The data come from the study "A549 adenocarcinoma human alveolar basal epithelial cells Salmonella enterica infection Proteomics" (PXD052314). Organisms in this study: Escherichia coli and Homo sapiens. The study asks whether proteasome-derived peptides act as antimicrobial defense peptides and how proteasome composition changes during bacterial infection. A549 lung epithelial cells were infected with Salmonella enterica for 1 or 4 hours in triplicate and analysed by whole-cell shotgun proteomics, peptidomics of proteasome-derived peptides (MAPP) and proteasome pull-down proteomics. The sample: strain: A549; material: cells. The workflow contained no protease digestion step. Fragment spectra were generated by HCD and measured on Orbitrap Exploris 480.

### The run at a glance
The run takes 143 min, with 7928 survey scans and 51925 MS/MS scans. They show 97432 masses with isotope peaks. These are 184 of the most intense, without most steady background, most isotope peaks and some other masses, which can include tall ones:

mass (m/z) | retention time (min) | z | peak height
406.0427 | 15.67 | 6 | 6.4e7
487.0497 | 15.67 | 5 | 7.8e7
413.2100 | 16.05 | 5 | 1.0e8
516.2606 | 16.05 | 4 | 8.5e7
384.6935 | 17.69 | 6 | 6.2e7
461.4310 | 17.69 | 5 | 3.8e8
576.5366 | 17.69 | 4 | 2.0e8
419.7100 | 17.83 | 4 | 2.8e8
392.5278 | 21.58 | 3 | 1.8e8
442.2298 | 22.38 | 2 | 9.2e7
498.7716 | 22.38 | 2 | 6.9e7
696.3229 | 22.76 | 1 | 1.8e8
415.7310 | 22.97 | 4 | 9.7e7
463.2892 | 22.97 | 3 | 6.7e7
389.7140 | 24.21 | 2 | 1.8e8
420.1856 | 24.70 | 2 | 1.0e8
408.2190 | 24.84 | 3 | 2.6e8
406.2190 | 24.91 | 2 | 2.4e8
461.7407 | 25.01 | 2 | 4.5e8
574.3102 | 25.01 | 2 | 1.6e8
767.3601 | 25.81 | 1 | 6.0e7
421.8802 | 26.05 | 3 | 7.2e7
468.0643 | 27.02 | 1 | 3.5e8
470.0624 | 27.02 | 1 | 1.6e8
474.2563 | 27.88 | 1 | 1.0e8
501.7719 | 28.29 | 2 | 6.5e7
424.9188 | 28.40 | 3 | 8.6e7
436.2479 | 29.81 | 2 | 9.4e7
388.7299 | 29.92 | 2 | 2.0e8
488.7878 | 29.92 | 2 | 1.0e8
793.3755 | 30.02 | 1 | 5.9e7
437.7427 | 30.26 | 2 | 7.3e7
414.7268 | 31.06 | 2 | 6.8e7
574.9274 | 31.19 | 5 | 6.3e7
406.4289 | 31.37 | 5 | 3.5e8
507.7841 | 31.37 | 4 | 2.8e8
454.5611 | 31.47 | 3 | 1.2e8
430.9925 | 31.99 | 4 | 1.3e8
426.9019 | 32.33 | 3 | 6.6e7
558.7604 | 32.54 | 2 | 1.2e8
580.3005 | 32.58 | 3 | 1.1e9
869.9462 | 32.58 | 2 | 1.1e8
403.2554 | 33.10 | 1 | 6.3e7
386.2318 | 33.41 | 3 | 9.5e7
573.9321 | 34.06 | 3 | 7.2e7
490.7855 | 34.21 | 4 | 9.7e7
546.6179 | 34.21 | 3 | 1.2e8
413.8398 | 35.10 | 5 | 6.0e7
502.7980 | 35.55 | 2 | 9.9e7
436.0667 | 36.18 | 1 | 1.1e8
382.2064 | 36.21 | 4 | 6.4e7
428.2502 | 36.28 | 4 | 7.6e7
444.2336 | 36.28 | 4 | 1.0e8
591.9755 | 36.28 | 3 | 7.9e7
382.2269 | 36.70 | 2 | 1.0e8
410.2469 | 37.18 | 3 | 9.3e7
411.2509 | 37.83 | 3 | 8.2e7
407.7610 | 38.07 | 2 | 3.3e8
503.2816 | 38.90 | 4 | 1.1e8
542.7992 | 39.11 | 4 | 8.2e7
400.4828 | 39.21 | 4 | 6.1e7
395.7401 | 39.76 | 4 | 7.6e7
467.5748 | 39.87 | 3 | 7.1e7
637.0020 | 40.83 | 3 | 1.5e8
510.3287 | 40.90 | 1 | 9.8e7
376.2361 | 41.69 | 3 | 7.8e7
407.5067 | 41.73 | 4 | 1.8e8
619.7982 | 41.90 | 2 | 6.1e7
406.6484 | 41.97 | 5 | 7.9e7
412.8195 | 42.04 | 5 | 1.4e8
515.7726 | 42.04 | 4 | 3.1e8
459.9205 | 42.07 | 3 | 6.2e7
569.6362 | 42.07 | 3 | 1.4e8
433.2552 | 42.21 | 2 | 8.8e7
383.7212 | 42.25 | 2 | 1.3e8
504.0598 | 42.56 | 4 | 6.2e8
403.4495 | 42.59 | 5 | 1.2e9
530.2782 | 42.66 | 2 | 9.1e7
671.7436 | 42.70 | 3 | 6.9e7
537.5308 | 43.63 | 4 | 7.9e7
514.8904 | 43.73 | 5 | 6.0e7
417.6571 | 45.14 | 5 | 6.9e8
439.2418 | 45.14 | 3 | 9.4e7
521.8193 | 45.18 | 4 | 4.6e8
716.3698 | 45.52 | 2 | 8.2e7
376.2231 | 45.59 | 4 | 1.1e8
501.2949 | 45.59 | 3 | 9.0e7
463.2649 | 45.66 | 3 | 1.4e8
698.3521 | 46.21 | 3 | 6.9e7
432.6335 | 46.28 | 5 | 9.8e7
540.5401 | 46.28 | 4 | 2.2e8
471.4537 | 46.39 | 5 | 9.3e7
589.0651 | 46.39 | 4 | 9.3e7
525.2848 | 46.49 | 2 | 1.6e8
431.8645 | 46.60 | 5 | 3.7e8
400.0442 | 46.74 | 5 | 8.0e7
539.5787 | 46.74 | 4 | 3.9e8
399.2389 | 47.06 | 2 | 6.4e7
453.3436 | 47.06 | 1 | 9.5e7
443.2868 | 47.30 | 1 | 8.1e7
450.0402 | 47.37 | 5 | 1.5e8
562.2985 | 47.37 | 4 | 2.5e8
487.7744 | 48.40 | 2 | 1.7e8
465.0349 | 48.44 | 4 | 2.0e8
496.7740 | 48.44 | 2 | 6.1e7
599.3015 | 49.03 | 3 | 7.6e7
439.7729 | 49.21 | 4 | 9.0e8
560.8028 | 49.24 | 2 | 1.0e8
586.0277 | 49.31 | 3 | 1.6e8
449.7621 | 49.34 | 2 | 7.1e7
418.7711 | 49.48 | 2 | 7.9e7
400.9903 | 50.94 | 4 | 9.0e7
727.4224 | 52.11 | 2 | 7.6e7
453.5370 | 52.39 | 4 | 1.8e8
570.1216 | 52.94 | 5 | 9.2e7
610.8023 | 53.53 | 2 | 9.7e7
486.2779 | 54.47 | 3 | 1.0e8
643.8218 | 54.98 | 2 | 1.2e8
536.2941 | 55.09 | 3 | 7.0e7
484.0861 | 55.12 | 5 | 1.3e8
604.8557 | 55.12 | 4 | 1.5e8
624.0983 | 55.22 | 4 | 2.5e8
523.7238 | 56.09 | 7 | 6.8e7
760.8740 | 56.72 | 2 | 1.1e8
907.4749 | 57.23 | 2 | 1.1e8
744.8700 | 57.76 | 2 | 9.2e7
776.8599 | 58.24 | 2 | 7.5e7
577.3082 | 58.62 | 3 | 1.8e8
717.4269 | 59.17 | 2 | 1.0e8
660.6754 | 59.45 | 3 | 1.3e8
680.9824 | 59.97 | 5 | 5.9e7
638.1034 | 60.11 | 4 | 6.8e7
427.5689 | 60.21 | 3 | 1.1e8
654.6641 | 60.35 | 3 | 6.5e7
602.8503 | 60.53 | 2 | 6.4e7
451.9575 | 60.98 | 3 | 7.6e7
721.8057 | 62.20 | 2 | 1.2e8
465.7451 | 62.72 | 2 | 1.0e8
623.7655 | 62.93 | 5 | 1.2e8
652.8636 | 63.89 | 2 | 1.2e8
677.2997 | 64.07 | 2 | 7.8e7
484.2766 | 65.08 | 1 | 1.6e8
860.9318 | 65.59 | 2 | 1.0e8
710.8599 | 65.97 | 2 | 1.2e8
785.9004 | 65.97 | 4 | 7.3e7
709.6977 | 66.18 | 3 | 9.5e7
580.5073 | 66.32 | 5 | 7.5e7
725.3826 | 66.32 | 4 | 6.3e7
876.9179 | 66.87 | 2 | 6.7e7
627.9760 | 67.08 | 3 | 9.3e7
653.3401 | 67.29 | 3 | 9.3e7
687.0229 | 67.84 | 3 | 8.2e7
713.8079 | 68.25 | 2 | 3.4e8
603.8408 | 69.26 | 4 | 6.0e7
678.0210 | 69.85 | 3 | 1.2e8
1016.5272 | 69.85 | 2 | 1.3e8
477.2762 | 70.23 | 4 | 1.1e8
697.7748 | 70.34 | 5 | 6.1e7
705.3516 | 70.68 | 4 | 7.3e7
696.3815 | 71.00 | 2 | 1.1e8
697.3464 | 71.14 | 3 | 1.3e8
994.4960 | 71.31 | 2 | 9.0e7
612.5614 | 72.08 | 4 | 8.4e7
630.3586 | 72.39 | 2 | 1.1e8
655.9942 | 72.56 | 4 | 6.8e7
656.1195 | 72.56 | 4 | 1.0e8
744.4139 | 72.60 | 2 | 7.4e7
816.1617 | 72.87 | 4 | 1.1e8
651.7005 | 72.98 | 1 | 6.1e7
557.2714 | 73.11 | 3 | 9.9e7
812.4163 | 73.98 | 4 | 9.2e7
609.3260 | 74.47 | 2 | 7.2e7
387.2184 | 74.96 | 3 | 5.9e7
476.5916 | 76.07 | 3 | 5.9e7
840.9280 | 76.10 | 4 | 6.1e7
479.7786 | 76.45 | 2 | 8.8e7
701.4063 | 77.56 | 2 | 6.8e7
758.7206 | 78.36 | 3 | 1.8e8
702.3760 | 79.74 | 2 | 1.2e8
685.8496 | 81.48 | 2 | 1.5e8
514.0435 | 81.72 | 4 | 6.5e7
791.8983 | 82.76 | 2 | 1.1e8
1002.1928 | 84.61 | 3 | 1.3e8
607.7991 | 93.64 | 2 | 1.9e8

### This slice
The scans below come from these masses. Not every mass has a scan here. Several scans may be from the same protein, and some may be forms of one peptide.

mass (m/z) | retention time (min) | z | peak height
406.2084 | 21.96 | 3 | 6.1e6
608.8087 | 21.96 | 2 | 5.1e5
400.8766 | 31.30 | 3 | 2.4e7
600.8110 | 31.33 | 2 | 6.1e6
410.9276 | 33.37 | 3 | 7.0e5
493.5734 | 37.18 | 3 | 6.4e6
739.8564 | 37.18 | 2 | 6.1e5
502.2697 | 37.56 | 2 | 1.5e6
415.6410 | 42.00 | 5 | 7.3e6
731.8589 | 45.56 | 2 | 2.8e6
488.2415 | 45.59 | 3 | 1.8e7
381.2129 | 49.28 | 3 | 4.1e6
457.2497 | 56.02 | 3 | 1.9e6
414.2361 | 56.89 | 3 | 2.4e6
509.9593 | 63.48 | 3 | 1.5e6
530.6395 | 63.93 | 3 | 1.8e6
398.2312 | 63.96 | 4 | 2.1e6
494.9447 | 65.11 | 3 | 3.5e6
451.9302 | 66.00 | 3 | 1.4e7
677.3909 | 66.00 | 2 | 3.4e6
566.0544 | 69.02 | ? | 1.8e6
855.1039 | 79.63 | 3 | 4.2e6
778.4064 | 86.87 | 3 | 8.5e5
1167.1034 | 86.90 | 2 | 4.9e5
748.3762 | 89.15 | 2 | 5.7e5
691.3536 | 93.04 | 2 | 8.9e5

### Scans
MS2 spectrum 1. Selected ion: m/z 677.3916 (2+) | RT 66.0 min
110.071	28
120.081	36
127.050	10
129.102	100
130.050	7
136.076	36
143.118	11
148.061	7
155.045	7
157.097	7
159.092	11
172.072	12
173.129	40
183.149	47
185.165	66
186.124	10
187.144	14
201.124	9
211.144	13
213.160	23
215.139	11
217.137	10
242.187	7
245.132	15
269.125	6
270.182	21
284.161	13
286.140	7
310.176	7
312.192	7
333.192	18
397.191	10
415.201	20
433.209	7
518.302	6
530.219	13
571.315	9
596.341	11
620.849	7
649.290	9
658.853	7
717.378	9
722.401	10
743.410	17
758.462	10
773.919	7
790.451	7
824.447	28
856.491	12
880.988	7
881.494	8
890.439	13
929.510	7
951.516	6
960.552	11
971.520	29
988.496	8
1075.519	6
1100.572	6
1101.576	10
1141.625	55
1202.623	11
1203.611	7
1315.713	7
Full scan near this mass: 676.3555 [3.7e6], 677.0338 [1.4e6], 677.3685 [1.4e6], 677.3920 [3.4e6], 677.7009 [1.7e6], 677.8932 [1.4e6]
Interpreted peaks: 120.081 is imm. F | 136.076 is imm. Y | 185.165 is a2 | 213.160 is b2 | 242.187 is a3 | 270.182 is b3 | 286.140 is int. GID | 310.176 is y2 | 571.315 is y10 2+ | 596.341 is y5 | 620.849 is y11 2+ | 743.410 is y6 | 856.491 is y7 | 971.520 is y8 | 1141.625 is y10
Call: LVGIDIFTGKKY, probability 0.99
Protein: Eukaryotic translation initiation factor 5A-1 (EIF5A, P63241) (or a close relative)

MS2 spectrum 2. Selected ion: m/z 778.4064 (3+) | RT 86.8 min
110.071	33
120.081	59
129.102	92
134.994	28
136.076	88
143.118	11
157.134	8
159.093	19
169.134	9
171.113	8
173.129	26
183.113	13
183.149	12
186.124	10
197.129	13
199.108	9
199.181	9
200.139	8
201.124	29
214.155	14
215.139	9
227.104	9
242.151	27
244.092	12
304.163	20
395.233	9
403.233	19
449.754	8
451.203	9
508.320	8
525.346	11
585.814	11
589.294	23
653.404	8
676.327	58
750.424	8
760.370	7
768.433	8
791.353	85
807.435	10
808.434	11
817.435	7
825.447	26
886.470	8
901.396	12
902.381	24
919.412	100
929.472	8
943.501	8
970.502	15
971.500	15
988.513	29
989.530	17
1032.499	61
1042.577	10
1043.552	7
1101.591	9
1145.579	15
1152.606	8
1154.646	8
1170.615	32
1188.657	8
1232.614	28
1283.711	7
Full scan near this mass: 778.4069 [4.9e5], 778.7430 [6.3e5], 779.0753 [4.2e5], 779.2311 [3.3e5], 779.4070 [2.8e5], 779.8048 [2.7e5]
Interpreted peaks: 136.076 is imm. Y | 143.118 is int. IG-CO | 171.113 is int. IG | 173.129 is int. LS-CO | 183.113 is int. LS-H2O | 201.124 is int. LS | 214.155 is a2 | 242.151 is b2 | 244.092 is int. QD | 304.163 is y2 | 395.233 is b4-NH3 | 403.233 is y3 | 451.203 is y8-H2O 2+ | 508.320 is b5-NH3 | 525.346 is b5 | 589.294 is y5 | 653.404 is b6 | 676.327 is y6 | 750.424 is b7-H2O | 768.433 is b7 | 791.353 is y7 | 807.435 is b8-H2O | 825.447 is b8 | 901.396 is y8-H2O | 902.381 is y8-NH3 | 919.412 is y8 | 970.502 is b9-H2O | 971.500 is b9-H2O isotope | 988.513 is b9 | 1032.499 is y9 | 1101.591 is b10 | 1145.579 is y10 | 1170.615 is b11-H2O | 1232.614 is y11 | 1283.711 is b12-H2O
Call: QLIGIQDGYLSLLQDSGEVRE, probability 0.99
Protein: Eukaryotic translation initiation factor 5A-1 (EIF5A, P63241)

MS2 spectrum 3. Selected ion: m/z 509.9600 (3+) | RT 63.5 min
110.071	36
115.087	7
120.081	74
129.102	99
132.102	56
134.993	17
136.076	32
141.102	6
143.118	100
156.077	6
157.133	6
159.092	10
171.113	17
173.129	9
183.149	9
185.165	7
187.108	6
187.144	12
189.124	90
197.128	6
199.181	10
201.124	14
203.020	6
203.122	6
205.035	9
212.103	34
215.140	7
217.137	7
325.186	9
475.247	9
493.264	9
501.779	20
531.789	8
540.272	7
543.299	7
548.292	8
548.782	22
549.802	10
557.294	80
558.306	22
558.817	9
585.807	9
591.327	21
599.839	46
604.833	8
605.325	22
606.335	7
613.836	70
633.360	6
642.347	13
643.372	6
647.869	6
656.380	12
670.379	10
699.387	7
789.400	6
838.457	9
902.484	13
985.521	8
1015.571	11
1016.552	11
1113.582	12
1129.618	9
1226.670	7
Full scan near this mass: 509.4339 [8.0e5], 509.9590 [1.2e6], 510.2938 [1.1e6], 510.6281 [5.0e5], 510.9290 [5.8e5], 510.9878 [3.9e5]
Interpreted peaks: 120.081 is imm. F | 132.102 is y1 | 171.113 is y2-H2O | 189.124 is y2 | 212.103 is b2 | 325.186 is b3 | 493.264 is b8 2+ | 548.292 is b9-H2O 2+ | 548.782 is b9-NH3 2+ | 557.294 is b9 2+ | 604.833 is b10-H2O 2+ | 605.325 is b10-NH3 2+ | 613.836 is b10 2+ | 670.379 is b11 2+ | 838.457 is b7 | 985.521 is b8 | 1113.582 is b9 | 1226.670 is b10
Call: PNIKRNDFQLIGI, probability 0.99
Protein: Eukaryotic translation initiation factor 5A-1 (EIF5A, P63241) (or a close relative)

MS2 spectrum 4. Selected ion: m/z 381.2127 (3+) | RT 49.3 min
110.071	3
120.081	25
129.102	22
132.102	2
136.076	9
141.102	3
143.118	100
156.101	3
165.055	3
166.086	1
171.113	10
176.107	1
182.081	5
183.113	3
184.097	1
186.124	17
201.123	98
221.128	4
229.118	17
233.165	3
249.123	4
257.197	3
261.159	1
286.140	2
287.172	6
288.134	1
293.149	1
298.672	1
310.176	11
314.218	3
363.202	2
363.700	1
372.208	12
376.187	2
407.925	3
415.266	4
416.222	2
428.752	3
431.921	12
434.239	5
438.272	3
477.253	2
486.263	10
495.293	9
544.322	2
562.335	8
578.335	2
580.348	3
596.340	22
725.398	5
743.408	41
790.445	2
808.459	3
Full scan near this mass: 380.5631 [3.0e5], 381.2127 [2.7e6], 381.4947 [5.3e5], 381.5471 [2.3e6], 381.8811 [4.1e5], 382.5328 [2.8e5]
Against scan 1, this peptide measures about 212.15 Da lighter. Shared peaks include that scan's y2, y5 and y6.
Interpreted peaks: 120.081 is imm. F | 136.076 is imm. Y | 143.118 is a2 | 171.113 is b2 | 182.081 is y1 | 186.124 is int. GK | 201.123 is int. ID-CO | 221.128 is int. FT-CO | 229.118 is int. ID | 233.165 is int. IF-CO | 249.123 is int. FT | 257.197 is int. KK | 261.159 is int. IF | 286.140 is b3 | 287.172 is int. TGK | 293.149 is y2-NH3 | 298.672 is y5 2+ | 310.176 is y2 | 314.218 is int. GKK | 363.202 is y6-H2O 2+ | 372.208 is y6 2+ | 376.187 is int. DIF | 415.266 is int. TGKK | 428.752 is y7 2+ | 434.239 is int. FTGK | 438.272 is y3 | 477.253 is y8-H2O 2+ | 486.263 is y8 2+ | 495.293 is y4 | 578.335 is y5-H2O | 596.340 is y5 | 725.398 is y6-H2O | 743.408 is y6
Call: GIDIFTGKKY, probability 0.99
Protein: Eukaryotic translation initiation factor 5A-1 (EIF5A, P63241) (or a close relative)

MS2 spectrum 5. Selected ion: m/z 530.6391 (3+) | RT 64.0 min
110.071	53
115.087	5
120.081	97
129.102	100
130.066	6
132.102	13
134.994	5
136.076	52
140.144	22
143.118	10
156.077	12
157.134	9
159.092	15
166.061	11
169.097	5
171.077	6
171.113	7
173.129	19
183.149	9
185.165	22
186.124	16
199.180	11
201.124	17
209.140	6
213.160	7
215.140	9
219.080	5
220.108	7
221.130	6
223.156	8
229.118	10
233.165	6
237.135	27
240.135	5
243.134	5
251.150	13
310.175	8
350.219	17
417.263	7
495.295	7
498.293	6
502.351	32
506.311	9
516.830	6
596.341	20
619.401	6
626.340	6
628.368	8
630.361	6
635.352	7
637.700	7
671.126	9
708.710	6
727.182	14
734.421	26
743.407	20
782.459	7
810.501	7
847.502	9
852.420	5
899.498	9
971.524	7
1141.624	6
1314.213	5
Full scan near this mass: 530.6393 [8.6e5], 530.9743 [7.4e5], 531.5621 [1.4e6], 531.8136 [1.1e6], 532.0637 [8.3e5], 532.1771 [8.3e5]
Compared with scan 1, this peptide measures about 236.13 Da heavier. Recurring here: that scan's y2, y5, y6, y8 and y10. Shifted by that mass: that scan's b3 to 506.311 (b5 here).
Interpreted peaks: 110.071 is imm. H | 120.081 is imm. F | 136.076 is imm. Y | 143.118 is int. GI-CO | 171.113 is int. GI | 185.165 is int. LV-CO | 186.124 is int. GK | 201.124 is int. ID-CO | 209.140 is a2 | 213.160 is int. LV | 223.156 is int. HL-CO | 229.118 is int. ID | 237.135 is b2 | 251.150 is int. HL | 310.175 is y2 | 350.219 is b3 | 495.295 is y4 | 506.311 is b5 | 596.341 is y5 | 619.401 is b6 | 734.421 is b7 | 743.407 is y6 | 847.502 is b8 | 971.524 is y8 | 1141.624 is y10
Call: VHLVGIDIFTGKKY, probability 0.99
Protein: Eukaryotic translation initiation factor 5A-1 (EIF5A, P63241) (or a close relative)

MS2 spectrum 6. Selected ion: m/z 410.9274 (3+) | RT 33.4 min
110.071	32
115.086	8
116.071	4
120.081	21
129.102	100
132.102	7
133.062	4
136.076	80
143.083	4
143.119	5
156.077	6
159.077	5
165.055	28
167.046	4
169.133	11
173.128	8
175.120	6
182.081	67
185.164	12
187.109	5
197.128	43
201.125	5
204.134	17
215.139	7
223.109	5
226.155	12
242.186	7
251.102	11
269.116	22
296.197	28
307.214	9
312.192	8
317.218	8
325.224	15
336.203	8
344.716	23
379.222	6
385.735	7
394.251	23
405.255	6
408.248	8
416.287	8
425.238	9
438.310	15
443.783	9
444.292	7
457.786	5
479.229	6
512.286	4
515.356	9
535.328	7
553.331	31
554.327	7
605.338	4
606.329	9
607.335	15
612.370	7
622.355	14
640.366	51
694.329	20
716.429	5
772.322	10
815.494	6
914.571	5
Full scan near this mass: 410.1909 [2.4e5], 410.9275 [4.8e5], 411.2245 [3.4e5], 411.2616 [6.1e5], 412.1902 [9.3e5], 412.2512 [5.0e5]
Interpreted peaks: 120.081 is imm. F | 187.109 is y2-NH3 | 204.134 is y2 | 317.218 is y3 | 405.255 is parent-NH3 3+ | 408.248 is b7 2+ | 416.287 is y4 | 457.786 is b8 2+ | 515.356 is y5 | 716.429 is b6 | 815.494 is b7 | 914.571 is b8
Call: LRKNGFVVLKG, probability 0.90
Protein: Eukaryotic translation initiation factor 5A-1 (EIF5A, P63241) (or a close relative)

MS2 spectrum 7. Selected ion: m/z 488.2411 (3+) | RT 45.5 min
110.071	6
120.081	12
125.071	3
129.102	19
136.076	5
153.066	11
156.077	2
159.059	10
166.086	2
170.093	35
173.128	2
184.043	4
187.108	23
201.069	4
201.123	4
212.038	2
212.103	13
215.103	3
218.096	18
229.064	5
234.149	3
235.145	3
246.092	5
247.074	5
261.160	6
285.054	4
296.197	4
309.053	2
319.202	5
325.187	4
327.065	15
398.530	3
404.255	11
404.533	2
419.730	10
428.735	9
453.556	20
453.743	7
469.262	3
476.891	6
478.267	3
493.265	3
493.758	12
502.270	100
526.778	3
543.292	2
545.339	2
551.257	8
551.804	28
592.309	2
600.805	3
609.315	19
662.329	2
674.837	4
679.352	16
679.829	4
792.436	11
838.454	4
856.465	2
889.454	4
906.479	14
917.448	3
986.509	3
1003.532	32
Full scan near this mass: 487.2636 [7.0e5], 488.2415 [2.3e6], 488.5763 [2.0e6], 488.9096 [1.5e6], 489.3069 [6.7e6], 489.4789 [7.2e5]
Interpreted peaks: 120.081 is imm. F | 166.086 is y1 | 187.108 is int. DV-CO | 212.103 is int. PN | 215.103 is int. DV | 218.096 is a2 | 229.064 is b2-NH3 | 246.092 is b2 | 247.074 is int. MD | 325.187 is int. PNI | 453.743 is y7 2+ | 493.265 is y8-H2O 2+ | 493.758 is y8-NH3 2+ | 502.270 is y8 2+ | 543.292 is y9-NH3 2+ | 551.257 is y4 | 551.804 is y9 2+ | 600.805 is y10-NH3 2+ | 609.315 is y10 2+ | 662.329 is y5-NH3 | 674.837 is y11 2+ | 679.352 is y5 | 792.436 is y6 | 889.454 is y7-NH3 | 906.479 is y7 | 986.509 is y8-NH3 | 1003.532 is y8
Call: NMDVPNIKRNDF, probability 0.99
Protein: Eukaryotic translation initiation factor 5A-1 (EIF5A, P63241) (or a close relative)

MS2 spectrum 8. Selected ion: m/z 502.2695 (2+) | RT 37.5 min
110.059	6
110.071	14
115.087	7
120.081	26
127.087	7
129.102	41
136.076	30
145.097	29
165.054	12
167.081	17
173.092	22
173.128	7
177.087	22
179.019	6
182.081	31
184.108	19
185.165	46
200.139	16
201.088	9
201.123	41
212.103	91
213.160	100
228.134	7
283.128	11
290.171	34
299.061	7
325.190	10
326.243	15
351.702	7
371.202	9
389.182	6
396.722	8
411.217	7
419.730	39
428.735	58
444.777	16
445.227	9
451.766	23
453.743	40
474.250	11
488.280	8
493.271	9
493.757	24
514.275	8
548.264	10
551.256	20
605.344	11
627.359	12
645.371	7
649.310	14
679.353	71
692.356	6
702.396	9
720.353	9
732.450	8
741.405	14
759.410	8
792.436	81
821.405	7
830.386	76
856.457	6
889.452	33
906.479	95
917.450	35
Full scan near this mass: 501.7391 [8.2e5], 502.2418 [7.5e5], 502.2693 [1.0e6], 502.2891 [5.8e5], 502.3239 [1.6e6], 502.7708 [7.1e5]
Compared with scan 7, this peptide measures about 459.18 Da lighter. Recurring here: that scan's y4, y5, y6, y7 and y7 2+.
Interpreted peaks: 120.081 is imm. F | 184.108 is a2 | 212.103 is b2 | 325.190 is b3 | 396.722 is y6 2+ | 411.217 is b7-NH3 2+ | 419.730 is b7 2+ | 445.227 is y7-NH3 2+ | 453.743 is y7 2+ | 493.757 is parent-NH3 2+ | 514.275 is int. KRND | 551.256 is y4 | 679.353 is y5 | 792.436 is y6 | 889.452 is y7-NH3 | 906.479 is y7
Call: PNIKRNDF, probability 0.99
Protein: Eukaryotic translation initiation factor 5A-1 (EIF5A, P63241) (or a close relative)

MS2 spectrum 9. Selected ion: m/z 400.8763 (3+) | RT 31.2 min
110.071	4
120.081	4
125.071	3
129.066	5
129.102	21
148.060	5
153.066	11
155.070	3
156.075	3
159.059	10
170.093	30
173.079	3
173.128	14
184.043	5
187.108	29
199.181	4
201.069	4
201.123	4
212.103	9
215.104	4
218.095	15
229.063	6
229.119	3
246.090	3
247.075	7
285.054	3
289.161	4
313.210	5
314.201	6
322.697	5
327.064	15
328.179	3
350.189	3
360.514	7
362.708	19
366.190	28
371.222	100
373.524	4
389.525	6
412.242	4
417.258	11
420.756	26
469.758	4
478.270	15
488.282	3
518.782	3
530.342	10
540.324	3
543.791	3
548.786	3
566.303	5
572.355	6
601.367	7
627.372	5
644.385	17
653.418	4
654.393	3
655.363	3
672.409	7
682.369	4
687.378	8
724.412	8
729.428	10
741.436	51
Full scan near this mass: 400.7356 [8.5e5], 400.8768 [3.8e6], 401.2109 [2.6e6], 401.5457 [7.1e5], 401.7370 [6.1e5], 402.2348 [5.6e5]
Relative to scan 7, this peptide measures about 262.09 Da lighter. Recurring here: scan 7's b2. Shifted by that mass, divided by the ion's charge: scan 7's y4 to 289.161 (y2 here), y5 to 417.258 (y3 here), y6 to 530.342 (y4 here), y7 to 644.385 (y5 here), y7 2+ to 322.697 (y5 2+ here).
Interpreted peaks: 187.108 is int. DV-CO | 212.103 is int. PN | 215.104 is int. DV | 218.095 is a2 | 229.063 is b2-NH3 | 246.090 is b2 | 247.075 is int. MD | 289.161 is y2 | 322.697 is y5 2+ | 362.708 is y6-NH3 2+ | 371.222 is y6 2+ | 412.242 is y7-NH3 2+ | 417.258 is y3 | 420.756 is y7 2+ | 469.758 is y8-NH3 2+ | 478.270 is y8 2+ | 530.342 is y4 | 543.791 is y9 2+ | 644.385 is y5 | 724.412 is y6-NH3 | 741.436 is y6
Call: NMDVPNIKRN, probability 0.99
Protein: Eukaryotic translation initiation factor 5A-1 (EIF5A, P63241) (or a close relative)

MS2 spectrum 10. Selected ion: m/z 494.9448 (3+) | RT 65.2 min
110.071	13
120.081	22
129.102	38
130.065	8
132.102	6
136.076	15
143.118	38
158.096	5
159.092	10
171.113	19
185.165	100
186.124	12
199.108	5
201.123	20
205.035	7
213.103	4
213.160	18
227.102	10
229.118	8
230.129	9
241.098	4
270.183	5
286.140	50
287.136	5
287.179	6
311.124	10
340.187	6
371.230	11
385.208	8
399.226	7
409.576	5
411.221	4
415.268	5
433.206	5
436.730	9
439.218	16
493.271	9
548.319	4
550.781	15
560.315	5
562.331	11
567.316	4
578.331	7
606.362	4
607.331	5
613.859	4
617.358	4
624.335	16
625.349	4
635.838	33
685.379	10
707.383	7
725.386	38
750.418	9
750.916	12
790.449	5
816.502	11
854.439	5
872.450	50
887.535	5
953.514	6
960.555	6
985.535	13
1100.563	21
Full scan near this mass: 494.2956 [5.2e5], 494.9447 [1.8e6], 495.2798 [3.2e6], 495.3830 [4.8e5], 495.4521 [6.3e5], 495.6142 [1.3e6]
Against scan 1, this peptide measures about 129.04 Da heavier. Shared peaks include that scan's b2 and b3. Shifted by that mass: scan 1's y2 to 439.218 (y3 here), y5 to 725.386 (y6 here), y6 to 872.450 (y7 here), y7 to 985.535 (y8 here), y8 to 1100.563 (y9 here).
Interpreted peaks: 120.081 is imm. F | 136.076 is imm. Y | 143.118 is int. GI-CO | 171.113 is int. GI | 185.165 is a2 | 186.124 is int. GK | 201.123 is int. ID-CO | 213.160 is b2 | 229.118 is int. ID | 270.183 is b3 | 286.140 is int. GID | 311.124 is y2 | 385.208 is int. VGID | 399.226 is int. GIDI | 415.268 is int. TGKK | 436.730 is y7 2+ | 439.218 is y3 | 493.271 is y8 2+ | 550.781 is y9 2+ | 567.316 is y4 | 607.331 is y10 2+ | 624.335 is y5 | 635.838 is y11 2+ | 685.379 is y12 2+ | 725.386 is y6 | 854.439 is y7-H2O | 872.450 is y7 | 985.535 is y8 | 1100.563 is y9
Call: LVGIDIFTGKKYE, probability 0.99
Protein: Eukaryotic translation initiation factor 5A-1 (EIF5A, P63241) (or a close relative)

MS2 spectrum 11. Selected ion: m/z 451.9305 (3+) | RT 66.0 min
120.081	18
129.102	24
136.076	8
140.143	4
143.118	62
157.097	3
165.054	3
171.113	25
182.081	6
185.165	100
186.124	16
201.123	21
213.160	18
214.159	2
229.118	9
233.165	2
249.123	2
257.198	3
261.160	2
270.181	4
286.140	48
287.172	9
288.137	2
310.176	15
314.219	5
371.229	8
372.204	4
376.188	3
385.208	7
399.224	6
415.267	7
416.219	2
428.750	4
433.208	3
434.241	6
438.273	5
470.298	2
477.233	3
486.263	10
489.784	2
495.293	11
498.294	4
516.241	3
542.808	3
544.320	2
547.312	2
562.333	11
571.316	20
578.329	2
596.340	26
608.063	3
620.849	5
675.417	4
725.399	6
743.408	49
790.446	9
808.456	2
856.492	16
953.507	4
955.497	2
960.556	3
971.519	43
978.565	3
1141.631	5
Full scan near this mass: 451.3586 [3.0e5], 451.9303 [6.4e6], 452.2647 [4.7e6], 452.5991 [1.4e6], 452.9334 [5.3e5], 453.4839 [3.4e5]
The same neutral mass as scan 1, at another charge and at about the same time. Shared peaks include scan 1's y2, y5, y6, y7, y8, y10, y10 2+ and y11 2+.
Interpreted peaks: 120.081 is imm. F | 129.102 is int. VG-CO | 136.076 is imm. Y | 143.118 is int. GI-CO | 157.097 is int. VG | 171.113 is int. GI | 182.081 is y1 | 185.165 is a2 | 186.124 is int. GK | 201.123 is int. ID-CO | 213.160 is b2 | 229.118 is int. ID | 233.165 is int. IF-CO | 249.123 is int. FT | 257.198 is int. KK | 261.160 is int. IF | 270.181 is b3 | 286.140 is int. GID | 287.172 is int. TGK | 310.176 is y2 | 314.219 is int. GKK | 372.204 is y6 2+ | 376.188 is int. DIF | 385.208 is int. VGID | 399.224 is int. GIDI | 415.267 is int. TGKK | 428.750 is y7 2+ | 434.241 is int. FTGK | 438.273 is y3 | 470.298 is a5 | 477.233 is int. DIFT | 486.263 is y8 2+ | 495.293 is y4 | 498.294 is b5 | 542.808 is y9 2+ | 571.316 is y10 2+ | 578.329 is y5-H2O | 596.340 is y5 | 620.849 is y11 2+ | 725.399 is y6-H2O | 743.408 is y6 | 856.492 is y7 | 953.507 is y8-H2O | 971.519 is y8 | 1141.631 is y10
Call: LVGIDIFTGKKY, probability 0.99
Protein: Eukaryotic translation initiation factor 5A-1 (EIF5A, P63241) (or a close relative)

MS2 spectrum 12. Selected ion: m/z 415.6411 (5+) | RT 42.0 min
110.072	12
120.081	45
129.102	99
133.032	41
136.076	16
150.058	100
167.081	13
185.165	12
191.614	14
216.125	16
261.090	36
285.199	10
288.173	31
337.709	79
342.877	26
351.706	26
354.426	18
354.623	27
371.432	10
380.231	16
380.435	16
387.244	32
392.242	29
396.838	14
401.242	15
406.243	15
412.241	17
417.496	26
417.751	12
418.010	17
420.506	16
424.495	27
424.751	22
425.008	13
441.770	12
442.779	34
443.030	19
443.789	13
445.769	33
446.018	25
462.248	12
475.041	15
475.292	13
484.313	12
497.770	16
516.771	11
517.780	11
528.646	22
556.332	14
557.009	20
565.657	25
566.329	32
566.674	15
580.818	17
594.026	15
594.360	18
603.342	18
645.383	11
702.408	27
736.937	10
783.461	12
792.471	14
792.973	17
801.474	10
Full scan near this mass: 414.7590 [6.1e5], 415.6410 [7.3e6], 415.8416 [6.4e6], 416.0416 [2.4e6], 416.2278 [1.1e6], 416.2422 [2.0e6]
Interpreted peaks: 120.081 is imm. F | 150.058 is y1 | 191.614 is b3-NH3 2+ | 261.090 is y2-H2O | 351.706 is b6 2+ | 401.242 is b7 2+ | 412.241 is parent-NH3 5+ | 516.771 is y9 2+ | 528.646 is b14 3+ | 580.818 is y10 2+ | 603.342 is b5 | 702.408 is b6 | 783.461 is b7-H2O | 792.471 is b14 2+ | 792.973 is b14 2+ isotope | 801.474 is b7
Call: RKNGFVVLKGRPCKIVEM, probability 0.90
Protein: Eukaryotic translation initiation factor 5A-1 (EIF5A, P63241) (or a close relative)

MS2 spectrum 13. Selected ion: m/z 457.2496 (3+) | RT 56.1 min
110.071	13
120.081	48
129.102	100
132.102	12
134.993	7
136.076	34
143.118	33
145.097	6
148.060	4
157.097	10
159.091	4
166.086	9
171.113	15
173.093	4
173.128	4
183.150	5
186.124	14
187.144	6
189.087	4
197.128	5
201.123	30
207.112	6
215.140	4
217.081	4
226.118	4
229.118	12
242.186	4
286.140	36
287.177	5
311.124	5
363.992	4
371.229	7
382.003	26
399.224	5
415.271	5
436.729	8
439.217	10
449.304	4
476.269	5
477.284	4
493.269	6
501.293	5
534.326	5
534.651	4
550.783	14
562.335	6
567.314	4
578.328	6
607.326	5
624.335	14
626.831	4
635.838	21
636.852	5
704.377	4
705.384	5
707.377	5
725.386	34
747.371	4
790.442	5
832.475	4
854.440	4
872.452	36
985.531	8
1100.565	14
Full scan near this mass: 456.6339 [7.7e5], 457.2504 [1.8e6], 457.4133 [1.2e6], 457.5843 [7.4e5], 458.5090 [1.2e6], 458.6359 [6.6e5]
Compared with scan 10, the neutral mass is about 113.09 Da lighter. Recurring here: that scan's y7, y7 2+, y8, y8 2+, y9, y9 2+, y10 2+ and y11 2+. Shifted by that mass: that scan's b3 to 157.097 (b2 here).
Interpreted peaks: 120.081 is imm. F | 129.102 is a2 | 136.076 is imm. Y | 143.118 is int. GI-CO | 148.060 is y1 | 157.097 is b2 | 171.113 is int. GI | 186.124 is int. GK | 201.123 is int. ID-CO | 229.118 is int. ID | 242.186 is a3 | 286.140 is int. GID | 311.124 is y2 | 399.224 is int. GIDI | 436.729 is y7 2+ | 439.217 is y3 | 477.284 is int. GKKY | 493.269 is y8 2+ | 550.783 is y9 2+ | 567.314 is y4 | 607.326 is y10 2+ | 624.335 is y5 | 626.831 is y11-H2O 2+ | 635.838 is y11 2+ | 707.377 is y6-H2O | 725.386 is y6 | 854.440 is y7-H2O | 872.452 is y7 | 985.531 is y8 | 1100.565 is y9
Call: VGIDIFTGKKYE, probability 0.99
Protein: Eukaryotic translation initiation factor 5A-1 (EIF5A, P63241) (or a close relative)

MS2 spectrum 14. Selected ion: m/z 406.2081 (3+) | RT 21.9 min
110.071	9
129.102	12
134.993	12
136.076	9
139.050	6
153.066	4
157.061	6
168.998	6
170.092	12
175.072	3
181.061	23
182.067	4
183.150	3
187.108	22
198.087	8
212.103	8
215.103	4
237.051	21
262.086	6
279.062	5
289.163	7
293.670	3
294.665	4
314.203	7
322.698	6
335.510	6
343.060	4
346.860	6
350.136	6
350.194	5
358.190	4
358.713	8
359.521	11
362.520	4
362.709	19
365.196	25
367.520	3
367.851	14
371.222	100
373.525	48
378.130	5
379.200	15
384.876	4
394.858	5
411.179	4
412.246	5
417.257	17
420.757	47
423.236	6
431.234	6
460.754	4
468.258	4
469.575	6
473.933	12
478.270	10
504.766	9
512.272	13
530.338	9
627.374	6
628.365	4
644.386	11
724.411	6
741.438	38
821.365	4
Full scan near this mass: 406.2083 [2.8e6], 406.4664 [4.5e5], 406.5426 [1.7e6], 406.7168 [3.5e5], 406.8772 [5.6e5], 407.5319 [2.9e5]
Relative to scan 9, the neutral mass is about 16.00 Da heavier. The peaks in common include that scan's y3, y4, y5, y5 2+, y6, y6 2+, y7 2+ and y8 2+. Shifted by that mass: that scan's b2 to 262.086.
Interpreted peaks: 198.087 is b2-CH4SO | 262.086 is b2 | 289.163 is y2 | 322.698 is y5 2+ | 362.709 is y6-NH3 2+ | 371.222 is y6 2+ | 384.876 is parent-CH4SO 3+ | 412.246 is y7-NH3 2+ | 417.257 is y3 | 420.757 is y7 2+ | 478.270 is y8 2+ | 530.338 is y4 | 644.386 is y5 | 724.411 is y6-NH3 | 741.438 is y6
Call: NM[Oxidation]DVPNIKRN, probability 0.99
Protein: Eukaryotic translation initiation factor 5A-1 (EIF5A, P63241) (or a close relative)

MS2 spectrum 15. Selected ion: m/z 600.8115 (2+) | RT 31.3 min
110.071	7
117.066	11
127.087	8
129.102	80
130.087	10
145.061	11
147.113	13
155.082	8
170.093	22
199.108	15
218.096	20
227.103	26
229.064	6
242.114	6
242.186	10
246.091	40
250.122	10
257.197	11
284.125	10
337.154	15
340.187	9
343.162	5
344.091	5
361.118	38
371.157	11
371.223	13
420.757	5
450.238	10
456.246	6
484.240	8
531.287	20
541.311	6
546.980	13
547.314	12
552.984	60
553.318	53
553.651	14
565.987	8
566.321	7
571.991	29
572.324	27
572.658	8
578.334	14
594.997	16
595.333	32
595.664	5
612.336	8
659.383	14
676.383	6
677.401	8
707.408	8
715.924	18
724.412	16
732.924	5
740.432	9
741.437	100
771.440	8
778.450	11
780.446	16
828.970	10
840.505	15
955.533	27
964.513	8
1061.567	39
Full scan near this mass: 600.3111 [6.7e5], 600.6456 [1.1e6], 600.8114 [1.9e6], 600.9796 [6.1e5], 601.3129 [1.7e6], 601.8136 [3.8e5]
Same neutral mass as scan 9, in a different charge state and at about the same time. Recurring here: scan 9's b2, y6, y6 2+ and y7 2+.
Interpreted peaks: 218.096 is a2 | 229.064 is b2-NH3 | 246.091 is b2 | 344.091 is b3-NH3 | 361.118 is b3 | 371.223 is y6 2+ | 420.757 is y7 2+ | 724.412 is y6-NH3 | 741.437 is y6 | 840.505 is y7 | 955.533 is y8
Call: NMDVPNIKRN, probability 0.90
Protein: Eukaryotic translation initiation factor 5A-1 (EIF5A, P63241) (or a close relative)

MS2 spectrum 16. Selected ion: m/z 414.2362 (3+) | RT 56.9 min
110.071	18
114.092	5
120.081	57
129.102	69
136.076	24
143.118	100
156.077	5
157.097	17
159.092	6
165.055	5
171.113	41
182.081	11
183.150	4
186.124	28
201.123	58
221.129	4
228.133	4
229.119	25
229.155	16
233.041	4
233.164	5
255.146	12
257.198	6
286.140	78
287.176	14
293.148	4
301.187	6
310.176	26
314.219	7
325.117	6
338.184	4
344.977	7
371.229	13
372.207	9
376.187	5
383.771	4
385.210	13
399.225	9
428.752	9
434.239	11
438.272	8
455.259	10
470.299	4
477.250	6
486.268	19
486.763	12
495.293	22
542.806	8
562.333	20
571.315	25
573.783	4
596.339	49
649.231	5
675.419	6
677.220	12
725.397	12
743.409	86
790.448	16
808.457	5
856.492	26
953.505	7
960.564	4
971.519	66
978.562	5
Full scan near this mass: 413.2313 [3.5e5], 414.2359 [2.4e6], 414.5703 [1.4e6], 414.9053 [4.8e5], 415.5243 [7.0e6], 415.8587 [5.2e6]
Compared with scan 4, this peptide measures about 99.07 Da heavier. Shared peaks include that scan's y2, y3, y4, y5, y6, y6 2+, y7 2+ and y8 2+. Shifted by that mass: that scan's b3 to 385.210 (b4 here).
Interpreted peaks: 120.081 is imm. F | 129.102 is a2 | 136.076 is imm. Y | 143.118 is int. GI-CO | 157.097 is b2 | 171.113 is int. GI | 182.081 is y1 | 186.124 is int. GK | 201.123 is int. ID-CO | 229.119 is int. ID | 257.198 is int. KK | 286.140 is int. GID | 293.148 is y2-NH3 | 310.176 is y2 | 314.219 is int. GKK | 372.207 is y6 2+ | 376.187 is int. DIF | 385.210 is b4 | 399.225 is int. GIDI | 428.752 is y7 2+ | 434.239 is int. FTGK | 438.272 is y3 | 486.268 is y8 2+ | 495.293 is y4 | 542.806 is y9 2+ | 571.315 is y10 2+ | 596.339 is y5 | 725.397 is y6-H2O | 743.409 is y6 | 856.492 is y7 | 953.505 is y8-H2O | 971.519 is y8
Call: VGIDIFTGKKY, probability 0.99
Protein: Eukaryotic translation initiation factor 5A-1 (EIF5A, P63241) (or a close relative)

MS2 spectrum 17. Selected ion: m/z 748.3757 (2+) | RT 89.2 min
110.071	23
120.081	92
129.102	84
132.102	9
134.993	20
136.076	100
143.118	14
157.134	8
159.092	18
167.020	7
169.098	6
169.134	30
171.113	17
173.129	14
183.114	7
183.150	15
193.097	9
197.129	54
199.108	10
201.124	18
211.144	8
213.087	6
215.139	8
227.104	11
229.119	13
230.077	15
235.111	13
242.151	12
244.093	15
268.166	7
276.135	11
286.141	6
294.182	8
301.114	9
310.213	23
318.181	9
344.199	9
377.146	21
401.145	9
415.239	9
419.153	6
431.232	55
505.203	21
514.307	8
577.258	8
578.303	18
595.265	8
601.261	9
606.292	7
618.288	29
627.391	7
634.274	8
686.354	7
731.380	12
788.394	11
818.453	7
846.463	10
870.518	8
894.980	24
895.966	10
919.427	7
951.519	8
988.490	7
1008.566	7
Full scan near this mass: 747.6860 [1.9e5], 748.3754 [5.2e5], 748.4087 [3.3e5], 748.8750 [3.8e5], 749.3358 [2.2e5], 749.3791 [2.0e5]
Interpreted peaks: 120.081 is imm. F | 132.102 is y1 | 136.076 is imm. Y | 230.077 is b2 | 301.114 is int. QDG | 377.146 is b3 | 505.203 is b4 | 577.258 is y5-H2O | 595.265 is y5 | 601.261 is b5-NH3 | 618.288 is b5 | 731.380 is b6 | 788.394 is b7
Call: NDFQLIGIQDGYL, probability 0.99
Protein: Eukaryotic translation initiation factor 5A-1 (EIF5A, P63241) (or a close relative)

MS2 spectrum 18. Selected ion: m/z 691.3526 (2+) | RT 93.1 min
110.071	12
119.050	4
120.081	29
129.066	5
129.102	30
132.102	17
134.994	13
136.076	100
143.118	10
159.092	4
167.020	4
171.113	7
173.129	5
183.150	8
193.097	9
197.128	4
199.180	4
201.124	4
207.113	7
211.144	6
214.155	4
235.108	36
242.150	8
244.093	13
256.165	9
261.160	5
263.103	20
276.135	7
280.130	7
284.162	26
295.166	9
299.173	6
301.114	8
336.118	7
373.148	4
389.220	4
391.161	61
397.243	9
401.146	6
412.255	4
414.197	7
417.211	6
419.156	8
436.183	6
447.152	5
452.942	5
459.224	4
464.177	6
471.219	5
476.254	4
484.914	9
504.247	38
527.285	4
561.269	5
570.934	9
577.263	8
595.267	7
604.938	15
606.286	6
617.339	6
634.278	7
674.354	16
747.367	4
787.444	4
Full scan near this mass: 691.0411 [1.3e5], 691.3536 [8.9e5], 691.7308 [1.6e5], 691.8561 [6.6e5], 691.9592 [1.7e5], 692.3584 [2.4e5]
Relative to scan 17, the neutral mass is about 114.05 Da lighter. The peaks in common include scan 17's y1 and y5. Moved by the same mass: that scan's b3 to 263.103 (b2 here), b4 to 391.161 (b3 here), b5 to 504.247 (b4 here), b6 to 617.339 (b5 here), b7 to 674.354 (b6 here).
Interpreted peaks: 120.081 is imm. F | 132.102 is y1 | 136.076 is imm. Y | 143.118 is int. IG-CO | 171.113 is int. IG | 214.155 is int. QL-CO | 235.108 is a2 | 242.150 is int. QL | 244.093 is int. QD | 263.103 is b2 | 276.135 is int. FQ | 295.166 is y2 | 299.173 is int. GIQ | 301.114 is int. QDG | 336.118 is int. DGY | 373.148 is b3-H2O | 389.220 is int. FQL | 391.161 is b3 | 412.255 is int. QLIG | 414.197 is int. GIQD | 464.177 is int. QDGY | 476.254 is a4 | 504.247 is b4 | 577.263 is y5-H2O | 595.267 is y5 | 617.339 is b5 | 674.354 is b6 | 747.367 is y7-H2O | 787.444 is b7
Call: DFQLIGIQDGYL, probability 0.99
Protein: Eukaryotic translation initiation factor 5A-1 (EIF5A, P63241) (or a close relative)

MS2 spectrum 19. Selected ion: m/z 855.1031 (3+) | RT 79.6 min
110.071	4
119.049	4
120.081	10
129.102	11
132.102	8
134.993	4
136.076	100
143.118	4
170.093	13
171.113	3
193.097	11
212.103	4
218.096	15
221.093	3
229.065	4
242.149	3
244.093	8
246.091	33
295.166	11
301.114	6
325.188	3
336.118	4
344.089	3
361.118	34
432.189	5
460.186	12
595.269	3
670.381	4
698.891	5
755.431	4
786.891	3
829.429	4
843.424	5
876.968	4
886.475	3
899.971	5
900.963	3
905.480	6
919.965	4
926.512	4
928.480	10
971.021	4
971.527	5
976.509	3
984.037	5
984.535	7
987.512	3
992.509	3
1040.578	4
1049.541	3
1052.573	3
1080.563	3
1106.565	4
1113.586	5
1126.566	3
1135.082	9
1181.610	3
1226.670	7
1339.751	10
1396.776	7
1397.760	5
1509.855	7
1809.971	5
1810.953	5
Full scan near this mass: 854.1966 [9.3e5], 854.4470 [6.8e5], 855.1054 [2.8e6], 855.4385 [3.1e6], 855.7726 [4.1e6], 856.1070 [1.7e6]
Relative to scan 18, the neutral mass is about 1181.60 Da heavier. The peaks in common include scan 18's y1, y2 and y5.
Interpreted peaks: 120.081 is imm. F | 132.102 is y1 | 136.076 is imm. Y | 143.118 is int. IG-CO | 171.113 is int. IG | 193.097 is int. GY-CO | 212.103 is int. PN | 218.096 is a2 | 221.093 is int. GY | 229.065 is b2-NH3 | 242.149 is int. QL | 244.093 is int. QD | 246.091 is b2 | 295.166 is y2 | 301.114 is int. QDG | 325.188 is int. PNI | 336.118 is int. DGY | 344.089 is b3-NH3 | 361.118 is b3 | 432.189 is a4 | 460.186 is b4 | 595.269 is y5 | 786.891 is b13 2+ | 843.424 is b14 2+ | 899.971 is b15 2+ | 919.965 is b16-NH3 2+ | 928.480 is b16 2+ | 976.509 is b17-NH3 2+ | 1052.573 is y18 2+ | 1106.565 is b19 2+ | 1126.566 is b20-NH3 2+ | 1135.082 is b20 2+
Call: NMDVPNIKRNDFQLIGIQDGYL, probability 0.99
Protein: Eukaryotic translation initiation factor 5A-1 (EIF5A, P63241) (or a close relative)

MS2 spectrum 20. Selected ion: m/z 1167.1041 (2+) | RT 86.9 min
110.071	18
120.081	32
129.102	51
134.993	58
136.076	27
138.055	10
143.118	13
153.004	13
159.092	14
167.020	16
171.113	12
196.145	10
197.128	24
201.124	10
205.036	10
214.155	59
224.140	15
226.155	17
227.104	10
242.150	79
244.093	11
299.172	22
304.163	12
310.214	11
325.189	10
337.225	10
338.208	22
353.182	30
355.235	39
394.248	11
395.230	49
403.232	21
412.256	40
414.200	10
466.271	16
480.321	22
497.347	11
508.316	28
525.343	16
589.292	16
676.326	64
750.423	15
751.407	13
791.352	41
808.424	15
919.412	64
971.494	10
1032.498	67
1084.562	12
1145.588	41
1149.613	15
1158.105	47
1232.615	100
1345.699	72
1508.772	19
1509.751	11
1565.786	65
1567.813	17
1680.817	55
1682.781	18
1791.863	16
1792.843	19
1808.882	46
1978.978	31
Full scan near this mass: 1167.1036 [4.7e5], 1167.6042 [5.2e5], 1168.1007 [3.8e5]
Same neutral mass as scan 2, at another charge and at about the same time. Recurring here: that scan's y3, y5, y6, y7, y8, y9, y10 and y11.
Interpreted peaks: 136.076 is imm. Y | 143.118 is int. IG-CO | 171.113 is int. IG | 201.124 is int. LS | 214.155 is a2 | 224.140 is b2-H2O | 242.150 is b2 | 244.093 is int. QD | 299.172 is int. GIQ | 304.163 is y2 | 337.225 is b3-H2O | 338.208 is b3-NH3 | 355.235 is b3 | 394.248 is b4-H2O | 395.230 is b4-NH3 | 403.232 is y3 | 412.256 is b4 | 414.200 is int. GIQD | 497.347 is a5 | 508.316 is b5-NH3 | 525.343 is b5 | 589.292 is y5 | 676.326 is y6 | 750.423 is b7-H2O | 751.407 is b7-NH3 | 791.352 is y7 | 808.424 is b8-NH3 | 919.412 is y8 | 971.494 is b9-NH3 | 1032.498 is y9 | 1084.562 is b10-NH3 | 1145.588 is y10 | 1158.105 is parent-H2O 2+ | 1232.615 is y11 | 1345.699 is y12 | 1508.772 is y13 | 1565.786 is y14 | 1680.817 is y15 | 1791.863 is y16-NH3 | 1808.882 is y16 | 1978.978 is y18
Call: QLIGIQDGYLSLLQDSGEVRE, probability 0.99
Protein: Eukaryotic translation initiation factor 5A-1 (EIF5A, P63241)

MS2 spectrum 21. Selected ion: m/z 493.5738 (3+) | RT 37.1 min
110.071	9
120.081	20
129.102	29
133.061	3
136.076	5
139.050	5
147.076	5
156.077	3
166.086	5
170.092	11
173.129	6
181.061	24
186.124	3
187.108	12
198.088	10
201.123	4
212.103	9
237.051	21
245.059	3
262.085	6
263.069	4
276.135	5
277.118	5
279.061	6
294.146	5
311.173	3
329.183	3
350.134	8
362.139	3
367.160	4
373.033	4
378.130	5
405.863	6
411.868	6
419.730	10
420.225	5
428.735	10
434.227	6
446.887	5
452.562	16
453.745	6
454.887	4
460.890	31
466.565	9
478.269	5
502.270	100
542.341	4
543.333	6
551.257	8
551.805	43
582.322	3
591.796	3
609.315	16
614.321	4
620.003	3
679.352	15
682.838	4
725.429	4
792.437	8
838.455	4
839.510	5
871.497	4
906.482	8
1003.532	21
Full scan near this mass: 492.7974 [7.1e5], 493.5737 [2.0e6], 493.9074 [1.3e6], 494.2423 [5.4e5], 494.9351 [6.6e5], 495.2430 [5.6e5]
Relative to scan 7, the neutral mass is about 16.00 Da heavier. Recurring here: that scan's y5, y6, y7, y7 2+, y8, y8 2+, y9 2+ and y10 2+. Shifted by that mass, divided by the ion's charge: that scan's b2 to 262.085, y11 2+ to 682.838.
Interpreted peaks: 120.081 is imm. F | 166.086 is y1 | 198.088 is b2-CH4SO | 212.103 is int. PN | 245.059 is b2-NH3 | 262.085 is b2 | 263.069 is int. M[Oxidation]D | 276.135 is y4 2+ | 311.173 is int. VPN | 362.139 is int. M[Oxidation]DV | 378.130 is y3-NH3 | 453.745 is y7 2+ | 502.270 is y8 2+ | 551.257 is y4 | 551.805 is y9 2+ | 609.315 is y10 2+ | 679.352 is y5 | 682.838 is y11 2+ | 792.437 is y6 | 906.482 is y7 | 1003.532 is y8
Call: NM[Oxidation]DVPNIKRNDF, probability 0.99
Protein: Eukaryotic translation initiation factor 5A-1 (EIF5A, P63241) (or a close relative)

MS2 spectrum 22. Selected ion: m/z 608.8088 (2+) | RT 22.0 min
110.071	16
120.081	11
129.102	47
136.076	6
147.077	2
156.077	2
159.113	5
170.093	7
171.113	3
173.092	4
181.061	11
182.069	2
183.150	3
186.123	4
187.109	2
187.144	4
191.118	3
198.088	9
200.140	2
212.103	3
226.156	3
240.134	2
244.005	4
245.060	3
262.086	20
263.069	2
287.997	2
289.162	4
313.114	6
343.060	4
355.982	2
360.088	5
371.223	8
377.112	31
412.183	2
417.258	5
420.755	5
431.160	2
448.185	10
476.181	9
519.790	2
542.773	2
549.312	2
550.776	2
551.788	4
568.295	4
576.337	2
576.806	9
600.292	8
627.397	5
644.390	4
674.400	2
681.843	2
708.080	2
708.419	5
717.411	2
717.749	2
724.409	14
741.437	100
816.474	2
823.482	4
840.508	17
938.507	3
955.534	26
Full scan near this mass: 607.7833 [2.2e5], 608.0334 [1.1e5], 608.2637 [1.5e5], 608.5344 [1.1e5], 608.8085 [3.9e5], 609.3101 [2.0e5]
Same neutral mass as scan 14, at another charge and at about the same time. The peaks in common include scan 14's b2, y2, y3, y5, y6, y6 2+ and y7 2+.
Interpreted peaks: 198.088 is b2-CH4SO | 212.103 is int. PN | 245.060 is b2-NH3 | 262.086 is b2 | 263.069 is int. M[Oxidation]D | 289.162 is y2 | 313.114 is b3-CH4SO | 360.088 is b3-NH3 | 371.223 is y6 2+ | 377.112 is b3 | 412.183 is b4-CH4SO | 417.258 is y3 | 420.755 is y7 2+ | 448.185 is a4 | 476.181 is b4 | 519.790 is y9-CH4SO 2+ | 551.788 is y9 2+ | 576.806 is parent-CH4SO 2+ | 600.292 is parent-NH3 2+ | 644.390 is y5 | 724.409 is y6-NH3 | 741.437 is y6 | 823.482 is y7-NH3 | 840.508 is y7 | 938.507 is y8-NH3 | 955.534 is y8
Call: NM[Oxidation]DVPNIKRN, probability 0.99
Protein: Eukaryotic translation initiation factor 5A-1 (EIF5A, P63241) (or a close relative)

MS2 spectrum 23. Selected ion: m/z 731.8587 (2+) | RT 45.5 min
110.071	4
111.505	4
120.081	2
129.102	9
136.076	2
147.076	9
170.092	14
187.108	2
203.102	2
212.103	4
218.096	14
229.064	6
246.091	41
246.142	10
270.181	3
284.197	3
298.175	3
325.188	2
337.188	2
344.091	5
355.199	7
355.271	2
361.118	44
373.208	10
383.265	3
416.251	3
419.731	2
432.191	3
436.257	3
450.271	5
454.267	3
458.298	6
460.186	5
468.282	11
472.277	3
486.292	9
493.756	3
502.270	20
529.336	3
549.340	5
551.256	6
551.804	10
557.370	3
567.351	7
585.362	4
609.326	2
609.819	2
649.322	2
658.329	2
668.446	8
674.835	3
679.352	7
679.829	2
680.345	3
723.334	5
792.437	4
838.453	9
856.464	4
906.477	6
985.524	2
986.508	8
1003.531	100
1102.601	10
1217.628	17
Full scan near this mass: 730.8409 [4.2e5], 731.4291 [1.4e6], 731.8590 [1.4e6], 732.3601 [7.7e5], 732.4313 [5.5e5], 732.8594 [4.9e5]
The same neutral mass as scan 7, in a different charge state and at about the same time. Recurring here: scan 7's y4, y5, y6, y7, y8, y8 2+, y9 2+ and y11 2+.
Interpreted peaks: 120.081 is imm. F | 212.103 is int. PN | 218.096 is a2 | 229.064 is b2-NH3 | 246.091 is b2 | 325.188 is int. PNI | 344.091 is b3-NH3 | 361.118 is b3 | 432.191 is a4 | 460.186 is b4 | 493.756 is y8-NH3 2+ | 502.270 is y8 2+ | 551.256 is y4 | 551.804 is y9 2+ | 649.322 is b11 2+ | 674.835 is y11 2+ | 679.352 is y5 | 792.437 is y6 | 906.477 is y7 | 985.524 is y8-H2O | 986.508 is y8-NH3 | 1003.531 is y8 | 1102.601 is y9 | 1217.628 is y10
Call: NMDVPNIKRNDF, probability 0.99
Protein: Eukaryotic translation initiation factor 5A-1 (EIF5A, P63241) (or a close relative)

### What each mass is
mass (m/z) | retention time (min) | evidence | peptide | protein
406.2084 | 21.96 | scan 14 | NM[Oxidation]DVPNIKRN | EIF5A (or a close relative)
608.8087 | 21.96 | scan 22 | NM[Oxidation]DVPNIKRN | EIF5A (or a close relative)
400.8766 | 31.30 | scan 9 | NMDVPNIKRN | EIF5A (or a close relative)
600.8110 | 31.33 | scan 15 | NMDVPNIKRN | EIF5A (or a close relative)
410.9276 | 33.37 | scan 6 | LRKNGFVVLKG | EIF5A (or a close relative)
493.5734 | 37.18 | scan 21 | NM[Oxidation]DVPNIKRNDF | EIF5A (or a close relative)
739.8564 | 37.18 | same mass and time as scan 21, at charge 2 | NM[Oxidation]DVPNIKRNDF | EIF5A (or a close relative)
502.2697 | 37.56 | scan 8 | PNIKRNDF | EIF5A (or a close relative)
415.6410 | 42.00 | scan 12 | RKNGFVVLKGRPCKIVEM | EIF5A (or a close relative)
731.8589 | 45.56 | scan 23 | NMDVPNIKRNDF | EIF5A (or a close relative)
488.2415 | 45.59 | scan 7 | NMDVPNIKRNDF | EIF5A (or a close relative)
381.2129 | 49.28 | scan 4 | GIDIFTGKKY | EIF5A (or a close relative)
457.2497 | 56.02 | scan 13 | VGIDIFTGKKYE | EIF5A (or a close relative)
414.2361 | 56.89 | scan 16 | VGIDIFTGKKY | EIF5A (or a close relative)
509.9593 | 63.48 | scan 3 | PNIKRNDFQLIGI | EIF5A (or a close relative)
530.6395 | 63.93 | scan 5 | VHLVGIDIFTGKKY | EIF5A (or a close relative)
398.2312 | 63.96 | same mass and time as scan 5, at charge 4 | VHLVGIDIFTGKKY | EIF5A (or a close relative)
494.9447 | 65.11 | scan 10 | LVGIDIFTGKKYE | EIF5A (or a close relative)
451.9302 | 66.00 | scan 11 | LVGIDIFTGKKY | EIF5A (or a close relative)
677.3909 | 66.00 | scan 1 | LVGIDIFTGKKY | EIF5A (or a close relative)
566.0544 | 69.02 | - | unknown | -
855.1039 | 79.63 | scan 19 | NMDVPNIKRNDFQLIGIQDGYL | EIF5A (or a close relative)
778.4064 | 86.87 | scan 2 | QLIGIQDGYLSLLQDSGEVRE | EIF5A
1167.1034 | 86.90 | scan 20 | QLIGIQDGYLSLLQDSGEVRE | EIF5A
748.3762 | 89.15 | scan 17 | NDFQLIGIQDGYL | EIF5A (or a close relative)
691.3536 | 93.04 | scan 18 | DFQLIGIQDGYL | EIF5A (or a close relative)

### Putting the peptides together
- Scans 1, 2, 3, 4, 5, 6, 7, 8, 9, 10, 11, 12, 13, 14, 15, 16, 17, 18, 19, 20, 21, 22 and 23: 16 peptides of Eukaryotic translation initiation factor 5A-1 (EIF5A, P63241). These scans cover residues 25-43, 56-70 and 78-110 of its 154 residues. 15 of the peptides could also come from a close relative.